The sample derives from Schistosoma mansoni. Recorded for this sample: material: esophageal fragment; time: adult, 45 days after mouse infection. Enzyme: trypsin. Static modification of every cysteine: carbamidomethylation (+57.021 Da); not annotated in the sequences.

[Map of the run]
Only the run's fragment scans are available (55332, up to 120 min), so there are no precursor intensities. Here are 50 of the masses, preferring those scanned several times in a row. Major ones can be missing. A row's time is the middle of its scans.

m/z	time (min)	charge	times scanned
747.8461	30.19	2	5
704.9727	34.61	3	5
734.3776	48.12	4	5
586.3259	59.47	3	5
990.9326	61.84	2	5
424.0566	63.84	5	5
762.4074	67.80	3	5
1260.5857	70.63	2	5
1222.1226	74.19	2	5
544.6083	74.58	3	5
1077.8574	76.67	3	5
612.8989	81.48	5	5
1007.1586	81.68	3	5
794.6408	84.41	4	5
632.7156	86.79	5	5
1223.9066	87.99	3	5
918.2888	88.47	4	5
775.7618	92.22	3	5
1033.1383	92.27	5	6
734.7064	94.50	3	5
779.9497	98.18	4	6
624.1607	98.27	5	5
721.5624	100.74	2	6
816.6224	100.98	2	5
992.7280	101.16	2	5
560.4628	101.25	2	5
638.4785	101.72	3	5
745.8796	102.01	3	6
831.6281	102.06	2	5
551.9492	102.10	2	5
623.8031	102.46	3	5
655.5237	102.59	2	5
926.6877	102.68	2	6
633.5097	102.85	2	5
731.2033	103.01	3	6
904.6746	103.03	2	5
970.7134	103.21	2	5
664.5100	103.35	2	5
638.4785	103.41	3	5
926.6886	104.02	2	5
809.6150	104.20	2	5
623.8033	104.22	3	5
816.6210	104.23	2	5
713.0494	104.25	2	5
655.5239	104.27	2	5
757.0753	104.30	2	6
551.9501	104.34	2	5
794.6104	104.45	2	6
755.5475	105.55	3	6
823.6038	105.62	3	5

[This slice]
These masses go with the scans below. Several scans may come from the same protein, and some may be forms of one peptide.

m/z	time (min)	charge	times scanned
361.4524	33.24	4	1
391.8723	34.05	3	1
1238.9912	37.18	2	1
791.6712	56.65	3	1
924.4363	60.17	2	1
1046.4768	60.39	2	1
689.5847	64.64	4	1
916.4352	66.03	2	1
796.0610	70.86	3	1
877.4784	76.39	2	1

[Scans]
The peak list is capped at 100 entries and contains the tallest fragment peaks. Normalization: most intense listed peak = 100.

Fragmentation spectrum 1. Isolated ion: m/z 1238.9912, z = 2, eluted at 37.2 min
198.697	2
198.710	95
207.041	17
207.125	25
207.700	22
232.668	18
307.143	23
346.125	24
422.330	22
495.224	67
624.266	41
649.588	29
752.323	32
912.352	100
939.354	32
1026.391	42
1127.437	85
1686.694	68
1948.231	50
Best match: GIDCSEETETDLTNCQESTCK (confidence 90%)
Marked peaks: 307.14 is y2, 346.13 is internal-SEE, 495.22 is y4, 624.27 is y5, 752.32 is y6, 912.35 is y7, 1026.39 is y8, 1127.44 is y9, 1686.69 is y14

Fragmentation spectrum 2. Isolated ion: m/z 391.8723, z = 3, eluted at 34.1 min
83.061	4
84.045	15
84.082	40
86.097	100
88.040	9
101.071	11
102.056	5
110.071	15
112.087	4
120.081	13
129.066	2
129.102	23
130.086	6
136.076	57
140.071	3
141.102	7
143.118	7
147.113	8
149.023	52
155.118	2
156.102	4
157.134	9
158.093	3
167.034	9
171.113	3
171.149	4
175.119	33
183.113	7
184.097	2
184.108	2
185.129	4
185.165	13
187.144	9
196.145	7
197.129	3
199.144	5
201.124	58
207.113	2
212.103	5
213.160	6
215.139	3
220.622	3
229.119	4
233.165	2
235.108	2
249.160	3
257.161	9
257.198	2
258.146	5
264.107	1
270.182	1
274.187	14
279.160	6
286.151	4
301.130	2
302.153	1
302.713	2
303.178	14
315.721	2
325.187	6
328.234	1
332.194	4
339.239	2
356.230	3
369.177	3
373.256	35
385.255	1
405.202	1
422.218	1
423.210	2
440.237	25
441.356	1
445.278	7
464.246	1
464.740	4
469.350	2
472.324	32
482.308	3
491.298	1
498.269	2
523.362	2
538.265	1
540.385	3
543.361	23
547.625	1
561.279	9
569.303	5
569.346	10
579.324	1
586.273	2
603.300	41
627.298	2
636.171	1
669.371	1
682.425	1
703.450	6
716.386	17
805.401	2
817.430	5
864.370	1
Best match: DLQTLYHQR (confidence 99%)
Marked peaks: 84.05 is imm(Q-NH3), 86.10 is imm(L/I), 88.04 is a1, 101.07 is imm(Q), 110.07 is imm(H), 112.09 is imm(R-NH3), 136.08 is imm(Y), 158.09 is y1-NH3, 175.12 is y1, 187.14 is internal-TL-CO, 197.13 is internal-TL-H2O, 201.12 is a2, 215.14 is internal-TL, 220.62 is y3++, 229.12 is b2, 286.15 is y2-NH3, 301.13 is internal-YH, 302.15 is y4++, 303.18 is y2, 423.21 is y3-NH3, 440.24 is y3, 464.25 is y7-H2O++, 464.74 is y7-NH3++, 586.27 is y4-NH3, 603.30 is y4, 716.39 is y5, 817.43 is y6
Likely also present: KKVLYAVVVR, charge 3, m/z 392.26; its peaks: 257.20 is b2, 274.19 is y2, 373.26 is y3, 469.35 is b4, 472.32 is y4, 543.36 is y5, 703.45 is b6

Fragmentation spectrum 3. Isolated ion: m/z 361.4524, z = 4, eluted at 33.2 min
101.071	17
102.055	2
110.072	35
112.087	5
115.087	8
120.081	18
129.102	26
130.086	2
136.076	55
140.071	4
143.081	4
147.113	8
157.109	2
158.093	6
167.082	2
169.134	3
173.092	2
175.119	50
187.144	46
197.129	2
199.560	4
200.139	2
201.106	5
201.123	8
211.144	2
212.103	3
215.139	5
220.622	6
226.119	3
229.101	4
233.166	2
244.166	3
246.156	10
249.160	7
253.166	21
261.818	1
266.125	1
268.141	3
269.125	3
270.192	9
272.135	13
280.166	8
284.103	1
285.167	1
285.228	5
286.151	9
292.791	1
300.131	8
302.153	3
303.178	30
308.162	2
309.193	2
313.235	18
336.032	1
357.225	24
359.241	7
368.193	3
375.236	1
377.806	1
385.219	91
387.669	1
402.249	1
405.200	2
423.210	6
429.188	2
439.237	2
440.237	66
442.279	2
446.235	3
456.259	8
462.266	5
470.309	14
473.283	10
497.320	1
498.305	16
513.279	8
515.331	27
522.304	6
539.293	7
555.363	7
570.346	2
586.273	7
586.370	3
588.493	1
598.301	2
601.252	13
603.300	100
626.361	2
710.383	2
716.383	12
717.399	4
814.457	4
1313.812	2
Relative to scan 2, this peptide measures about 269.19 Da heavier. Recurring here: scan 2's y1, y2, y3, y3++, y4, y4++ and y5. Shifted by that mass: scan 2's b2 to 498.31 (b4 here).
Best match: IRDLQTLYHQR (confidence 99%)
Marked peaks: 101.07 is imm(Q), 110.07 is imm(H), 112.09 is imm(R-NH3), 136.08 is imm(Y), 157.11 is y1-H2O, 158.09 is y1-NH3, 175.12 is y1, 187.14 is internal-TL-CO, 197.13 is internal-TL-H2O, 215.14 is internal-TL, 220.62 is y3++, 253.17 is b2-NH3, 266.13 is internal-HQ, 270.19 is b2, 272.14 is internal-RD, 285.17 is y2-H2O, 286.15 is y2-NH3, 302.15 is y4++, 303.18 is y2, 357.23 is a3, 368.19 is b3-NH3, 385.22 is b3, 423.21 is y3-NH3, 429.19 is internal-YHQ, 440.24 is y3, 470.31 is a4, 498.31 is b4, 513.28 is internal-RDLQ, 586.27 is y4-NH3, 603.30 is y4, 626.36 is b5, 710.38 is b6-NH3, 716.38 is y5

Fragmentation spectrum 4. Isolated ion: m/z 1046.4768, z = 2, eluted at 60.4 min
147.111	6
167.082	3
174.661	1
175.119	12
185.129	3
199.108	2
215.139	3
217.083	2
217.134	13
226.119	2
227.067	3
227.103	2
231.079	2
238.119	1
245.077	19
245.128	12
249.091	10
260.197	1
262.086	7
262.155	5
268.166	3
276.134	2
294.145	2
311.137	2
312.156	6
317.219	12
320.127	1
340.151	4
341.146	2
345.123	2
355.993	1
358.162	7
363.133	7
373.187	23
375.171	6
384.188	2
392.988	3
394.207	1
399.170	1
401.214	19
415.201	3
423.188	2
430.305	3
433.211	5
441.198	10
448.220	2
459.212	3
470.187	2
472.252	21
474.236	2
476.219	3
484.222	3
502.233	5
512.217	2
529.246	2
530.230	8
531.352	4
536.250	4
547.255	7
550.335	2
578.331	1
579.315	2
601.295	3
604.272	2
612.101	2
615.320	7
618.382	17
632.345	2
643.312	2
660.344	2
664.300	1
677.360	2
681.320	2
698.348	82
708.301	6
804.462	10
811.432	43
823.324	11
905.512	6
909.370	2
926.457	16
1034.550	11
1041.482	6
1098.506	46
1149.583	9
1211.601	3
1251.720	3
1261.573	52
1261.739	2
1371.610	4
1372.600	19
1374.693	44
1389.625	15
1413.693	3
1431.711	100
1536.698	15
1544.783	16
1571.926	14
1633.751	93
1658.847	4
Best match: EDLTPFQYGDDIPEAPER (confidence 99%)
Marked peaks: 175.12 is y1, 199.11 is internal-TP, 215.14 is internal-LT, 217.08 is a2, 217.13 is internal-PF-CO, 227.07 is b2-H2O, 227.10 is internal-PE, 245.08 is b2, 245.13 is internal-PF, 276.13 is internal-FQ, 340.15 is b3-H2O, 358.16 is b3, 373.19 is internal-PFQ, 384.19 is y3-NH3, 401.21 is y3, 441.20 is b4-H2O, 459.21 is b4, 472.25 is y4, 474.24 is internal-TPFQ, 536.25 is internal-PFQY, 601.30 is y5, 681.32 is y6-NH3, 698.35 is y6, 708.30 is internal-PFQYGD, 811.43 is y7, 926.46 is y8, 1041.48 is y9, 1098.51 is y10, 1261.57 is y11, 1371.61 is y12-H2O, 1372.60 is y12-NH3, 1389.63 is y12, 1536.70 is y13, 1633.75 is y14
Likely also present: LATM[+15.9949]NLGPQDETWSTLGLK, charge 2, m/z 1046.03; its peaks: 147.11 is y1, 185.13 is b2, 260.20 is y2, 317.22 is y3, 430.31 is y4, 433.21 is b4, 531.35 is y5, 547.26 is b5, 618.38 is y6, 660.34 is b6, 804.46 is y7, 905.51 is y8, 1034.55 is y9, 1149.58 is y10, 1374.69 is y12, 1431.71 is y13, 1658.85 is y15

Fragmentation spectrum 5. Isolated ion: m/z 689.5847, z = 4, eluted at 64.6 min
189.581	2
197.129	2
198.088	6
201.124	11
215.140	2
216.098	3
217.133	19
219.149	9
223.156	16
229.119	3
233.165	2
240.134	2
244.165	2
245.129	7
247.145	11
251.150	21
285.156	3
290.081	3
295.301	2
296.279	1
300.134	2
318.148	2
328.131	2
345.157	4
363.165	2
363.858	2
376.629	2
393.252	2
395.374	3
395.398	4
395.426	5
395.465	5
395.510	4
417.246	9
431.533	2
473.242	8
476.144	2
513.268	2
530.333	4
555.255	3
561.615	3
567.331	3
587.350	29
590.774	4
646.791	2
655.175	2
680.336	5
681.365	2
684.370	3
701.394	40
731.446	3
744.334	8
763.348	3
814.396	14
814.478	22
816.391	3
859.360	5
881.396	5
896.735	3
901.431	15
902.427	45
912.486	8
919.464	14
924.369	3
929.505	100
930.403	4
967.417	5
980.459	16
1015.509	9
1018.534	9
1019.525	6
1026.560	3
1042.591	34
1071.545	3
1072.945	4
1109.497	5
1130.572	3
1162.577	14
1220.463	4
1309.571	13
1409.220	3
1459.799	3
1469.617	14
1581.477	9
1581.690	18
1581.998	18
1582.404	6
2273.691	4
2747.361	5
Best match: HLSEYNHVEAECPFIDLNGLLER (confidence 99%)
Marked peaks: 201.12 is internal-LS, 217.13 is internal-PF-CO, 223.16 is a2, 229.12 is internal-VE, 245.13 is internal-PF, 251.15 is b2, 285.16 is internal-LNG, 290.08 is internal-EC, 417.25 is y3, 473.24 is internal-PFID, 530.33 is y4, 555.26 is b9++, 587.35 is y5, 590.77 is b10++, 684.37 is y6-NH3, 701.39 is y6, 744.33 is b6, 814.48 is y7, 881.40 is b7, 912.49 is y8-NH3, 929.51 is y8, 980.46 is b8, 1042.59 is y9, 1109.50 is b9, 1309.57 is b11, 1469.62 is b12

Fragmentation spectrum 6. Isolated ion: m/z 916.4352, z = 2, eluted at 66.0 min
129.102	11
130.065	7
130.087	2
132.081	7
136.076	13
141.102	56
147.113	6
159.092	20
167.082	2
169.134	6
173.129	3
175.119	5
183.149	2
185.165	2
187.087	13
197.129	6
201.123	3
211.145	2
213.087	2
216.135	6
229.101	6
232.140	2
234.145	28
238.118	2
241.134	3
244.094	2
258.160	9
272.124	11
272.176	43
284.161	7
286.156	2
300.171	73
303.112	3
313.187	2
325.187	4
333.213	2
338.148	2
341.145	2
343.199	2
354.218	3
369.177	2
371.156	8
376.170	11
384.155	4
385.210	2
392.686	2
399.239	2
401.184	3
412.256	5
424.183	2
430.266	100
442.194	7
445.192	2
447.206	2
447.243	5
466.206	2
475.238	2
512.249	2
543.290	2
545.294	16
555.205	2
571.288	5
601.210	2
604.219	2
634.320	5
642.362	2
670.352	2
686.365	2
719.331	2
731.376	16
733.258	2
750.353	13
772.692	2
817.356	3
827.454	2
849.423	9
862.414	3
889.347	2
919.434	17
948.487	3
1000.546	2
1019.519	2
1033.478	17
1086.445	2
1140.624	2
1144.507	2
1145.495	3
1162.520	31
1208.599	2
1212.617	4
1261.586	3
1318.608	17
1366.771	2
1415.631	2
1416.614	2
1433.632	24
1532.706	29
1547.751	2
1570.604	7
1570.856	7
Best match: IWVDGVENGMWDPVSK (confidence 99%)
Marked peaks: 129.10 is y1-H2O, 130.09 is y1-NH3, 147.11 is y1, 159.09 is imm(W), 169.13 is internal-PV-CO, 197.13 is internal-PV, 213.09 is internal-DP, 216.14 is y2-H2O, 234.15 is y2, 244.09 is internal-EN, 258.16 is internal-WV-CO, 272.12 is internal-VDG, 272.18 is a2, 284.16 is internal-PVS, 286.16 is internal-WV, 300.17 is b2, 303.11 is internal-NGM, 333.21 is y3, 399.24 is b3, 401.18 is internal-WVD, 412.26 is y4-H2O, 430.27 is y4, 543.29 is a5, 545.29 is y5, 571.29 is b5, 642.36 is a6, 670.35 is b6, 731.38 is y6, 862.41 is y7, 919.43 is y8, 1033.48 is y9, 1144.51 is y10-H2O, 1145.50 is y10-NH3, 1162.52 is y10, 1261.59 is y11, 1318.61 is y12, 1415.63 is y13-H2O, 1416.61 is y13-NH3, 1433.63 is y13, 1532.71 is y14

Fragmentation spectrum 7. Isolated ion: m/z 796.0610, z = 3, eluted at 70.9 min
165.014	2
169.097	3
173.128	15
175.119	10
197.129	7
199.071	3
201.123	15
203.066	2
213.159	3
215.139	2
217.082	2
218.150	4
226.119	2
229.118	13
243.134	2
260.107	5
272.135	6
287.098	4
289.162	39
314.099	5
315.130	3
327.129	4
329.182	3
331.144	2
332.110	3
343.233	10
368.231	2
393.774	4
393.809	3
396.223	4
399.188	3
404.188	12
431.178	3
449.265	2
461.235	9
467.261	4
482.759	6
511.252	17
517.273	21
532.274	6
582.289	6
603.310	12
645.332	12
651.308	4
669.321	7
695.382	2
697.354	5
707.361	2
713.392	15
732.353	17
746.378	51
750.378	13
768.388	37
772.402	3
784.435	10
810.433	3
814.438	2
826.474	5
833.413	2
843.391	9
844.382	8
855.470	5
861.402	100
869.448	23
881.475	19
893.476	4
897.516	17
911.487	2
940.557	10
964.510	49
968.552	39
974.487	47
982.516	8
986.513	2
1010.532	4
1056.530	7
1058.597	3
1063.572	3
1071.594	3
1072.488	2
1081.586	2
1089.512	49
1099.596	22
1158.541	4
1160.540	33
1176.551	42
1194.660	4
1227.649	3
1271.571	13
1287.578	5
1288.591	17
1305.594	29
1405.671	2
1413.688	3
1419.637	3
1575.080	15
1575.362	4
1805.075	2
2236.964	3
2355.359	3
Best match: APAGGIDSVLTVESDIDTQLDNR (confidence 99%)
Marked peaks: 169.10 is b2, 173.13 is internal-TV-CO, 175.12 is y1, 197.13 is internal-LT-H2O, 199.07 is internal-ES-H2O, 201.12 is internal-TV, 203.07 is internal-DS, 213.16 is internal-VL, 215.14 is internal-LT, 217.08 is internal-ES, 226.12 is internal-PAG, 229.12 is internal-ID, 272.14 is y2-NH3, 289.16 is y2, 314.10 is internal-ESD-H2O, 332.11 is internal-ESD, 396.22 is internal-PAGGI, 404.19 is y3, 431.18 is internal-VESD, 467.26 is b6, 511.25 is internal-PAGGID, 517.27 is y4, 582.29 is b7, 645.33 is y5, 651.31 is b8-H2O, 669.32 is b8, 746.38 is y6, 750.38 is b9-H2O, 768.39 is b9, 843.39 is y7-H2O, 844.38 is y7-NH3, 861.40 is y7, 881.48 is b10, 964.51 is b11-H2O, 974.49 is y8, 982.52 is b11, 1063.57 is b12-H2O, 1072.49 is y9-NH3, 1081.59 is b12, 1089.51 is y9, 1158.54 is y10-H2O, 1176.55 is y10, 1287.58 is y11-H2O, 1305.59 is y11
Likely also present: RKLEADLAAMQADLEEAANEAK, charge 3, m/z 796.40; its peaks: 218.15 is y2, 461.24 is y4, 532.27 is y5, 603.31 is y6, 713.39 is b6, 732.35 is y7, 826.47 is b7, 897.52 is b8, 968.55 is b9, 1099.60 is b10, 1160.54 is y11, 1227.65 is b11, 1419.64 is y13

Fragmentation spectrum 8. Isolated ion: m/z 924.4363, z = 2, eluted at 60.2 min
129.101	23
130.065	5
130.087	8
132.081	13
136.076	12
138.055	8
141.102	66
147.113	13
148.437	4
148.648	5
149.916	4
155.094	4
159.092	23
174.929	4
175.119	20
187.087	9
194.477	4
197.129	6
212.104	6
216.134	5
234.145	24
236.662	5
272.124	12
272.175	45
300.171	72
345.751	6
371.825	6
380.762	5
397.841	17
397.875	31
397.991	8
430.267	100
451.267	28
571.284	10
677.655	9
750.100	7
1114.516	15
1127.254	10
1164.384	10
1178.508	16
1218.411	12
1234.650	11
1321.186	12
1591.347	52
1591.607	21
Compared with scan 6, this peptide measures about 16.00 Da heavier. Recurring here: scan 6's b2, b5, y1, y2 and y4. Moved by the same mass: that scan's y10 to 1178.51.
Best match: IWVDGVENGM[+15.9949]WDPVSK (confidence 90%)
Marked peaks: 129.10 is y1-H2O, 130.09 is y1-NH3, 147.11 is y1, 159.09 is imm(W), 197.13 is internal-PV, 216.13 is y2-H2O, 234.15 is y2, 272.12 is internal-VDG, 272.18 is a2, 300.17 is b2, 430.27 is y4, 571.28 is b5, 1114.52 is y10-CH4SO, 1178.51 is y10

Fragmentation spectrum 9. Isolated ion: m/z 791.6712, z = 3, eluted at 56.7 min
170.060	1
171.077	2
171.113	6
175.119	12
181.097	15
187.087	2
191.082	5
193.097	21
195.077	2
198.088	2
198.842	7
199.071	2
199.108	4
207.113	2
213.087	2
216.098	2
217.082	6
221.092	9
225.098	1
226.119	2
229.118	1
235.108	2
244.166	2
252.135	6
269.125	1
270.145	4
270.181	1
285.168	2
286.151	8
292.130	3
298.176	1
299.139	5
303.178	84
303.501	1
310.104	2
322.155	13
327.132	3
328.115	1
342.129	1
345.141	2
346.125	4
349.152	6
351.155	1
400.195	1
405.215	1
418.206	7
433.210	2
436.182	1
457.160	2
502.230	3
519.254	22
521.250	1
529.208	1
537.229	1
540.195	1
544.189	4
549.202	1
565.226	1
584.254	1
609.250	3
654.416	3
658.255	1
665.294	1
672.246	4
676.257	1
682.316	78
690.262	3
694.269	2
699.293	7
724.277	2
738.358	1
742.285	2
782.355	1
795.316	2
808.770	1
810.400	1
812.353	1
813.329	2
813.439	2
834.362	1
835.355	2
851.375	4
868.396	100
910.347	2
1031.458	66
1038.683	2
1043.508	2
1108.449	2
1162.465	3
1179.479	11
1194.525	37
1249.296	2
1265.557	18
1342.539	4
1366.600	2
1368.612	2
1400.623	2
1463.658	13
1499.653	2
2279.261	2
Best match: GYQSEETDPTAYYWYTDQR (confidence 99%)
Marked peaks: 171.11 is internal-PT-CO, 175.12 is y1, 181.10 is internal-PT-H2O, 193.10 is a2, 198.09 is internal-QS-H2O, 199.07 is internal-SE-H2O, 199.11 is internal-PT, 207.11 is internal-AY-CO, 213.09 is internal-DP, 216.10 is internal-QS, 217.08 is internal-SE, 221.09 is b2, 235.11 is internal-AY, 252.14 is internal-PTA-H2O, 270.15 is internal-PTA, 285.17 is y2-H2O, 286.15 is y2-NH3, 292.13 is internal-YQ, 299.14 is internal-YY-CO, 303.18 is y2, 327.13 is internal-YY, 328.12 is internal-SEE-H2O, 345.14 is internal-QSE, 346.13 is internal-SEE, 349.15 is b3, 400.20 is y3-H2O, 418.21 is y3, 433.21 is internal-PTAY, 436.18 is b4, 502.23 is y4-NH3, 519.25 is y4, 537.23 is a5, 565.23 is b5, 584.25 is internal-AYYW, 665.29 is y5-NH3, 676.26 is b6-H2O, 682.32 is y5, 694.27 is b6, 782.36 is internal-PTAYYW, 795.32 is b7, 851.38 is y6-NH3, 868.40 is y6, 910.35 is b8, 1031.46 is y7, 1108.45 is b10, 1179.48 is b11, 1194.53 is y8, 1265.56 is y9, 1342.54 is b12, 1366.60 is y10, 1463.66 is y11

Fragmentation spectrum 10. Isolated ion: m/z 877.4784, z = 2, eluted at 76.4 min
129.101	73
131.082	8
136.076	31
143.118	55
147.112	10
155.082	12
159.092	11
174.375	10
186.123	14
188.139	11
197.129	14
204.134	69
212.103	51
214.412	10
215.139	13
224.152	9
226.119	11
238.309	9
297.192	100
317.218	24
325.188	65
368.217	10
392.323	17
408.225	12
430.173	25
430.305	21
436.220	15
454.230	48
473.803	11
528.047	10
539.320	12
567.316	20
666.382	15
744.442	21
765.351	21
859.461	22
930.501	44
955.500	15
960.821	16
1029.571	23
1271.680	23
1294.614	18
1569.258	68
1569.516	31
Best match: SAPGGIELVADGWAIIGK (confidence 99%)
Marked peaks: 129.10 is y1-H2O, 131.08 is a2, 147.11 is y1, 159.09 is imm(W), 186.12 is y2-H2O, 204.13 is y2, 212.10 is internal-PGG, 226.12 is internal-APG, 317.22 is y3, 325.19 is internal-PGGI, 430.17 is internal-ADGW, 430.31 is y4, 454.23 is internal-PGGIE, 567.32 is internal-PGGIEL, 744.44 is y7, 859.46 is y8, 930.50 is y9, 1029.57 is y10, 1271.68 is y12

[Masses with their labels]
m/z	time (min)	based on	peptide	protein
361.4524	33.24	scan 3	IRDLQTLYHQR	Asparagine--tRNA ligase, cytoplasmic (G4LWW1)
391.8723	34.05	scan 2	DLQTLYHQR	Asparagine--tRNA ligase, cytoplasmic (G4LWW1)
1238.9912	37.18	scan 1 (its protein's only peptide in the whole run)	GIDCSEETETDLTNCQESTCK	EGF-like domain-containing protein (G4VMM4) (rests on one peptide)
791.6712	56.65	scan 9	GYQSEETDPTAYYWYTDQR	Asparagine--tRNA ligase, cytoplasmic (G4LWW1)
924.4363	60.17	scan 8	IWVDGVENGM[+15.9949]WDPVSK	Asparagine--tRNA ligase, cytoplasmic (G4LWW1)
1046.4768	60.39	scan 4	EDLTPFQYGDDIPEAPER	Asparagine--tRNA ligase, cytoplasmic (G4LWW1)
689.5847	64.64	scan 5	HLSEYNHVEAECPFIDLNGLLER	Asparagine--tRNA ligase, cytoplasmic (G4LWW1)
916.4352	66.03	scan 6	IWVDGVENGMWDPVSK	Asparagine--tRNA ligase, cytoplasmic (G4LWW1)
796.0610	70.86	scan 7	APAGGIDSVLTVESDIDTQLDNR	Asparagine--tRNA ligase, cytoplasmic (G4LWW1)
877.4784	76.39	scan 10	SAPGGIELVADGWAIIGK	Asparagine--tRNA ligase, cytoplasmic (G4LWW1)

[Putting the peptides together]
- Scans 2, 3, 4, 5, 6, 7, 8, 9 and 10: 8 peptides of Asparagine--tRNA ligase, cytoplasmic (G4LWW1). These scans cover residues 43-58, 113-123, 189-229, 327-349, 403-420 and 483-501 of its 543 residues.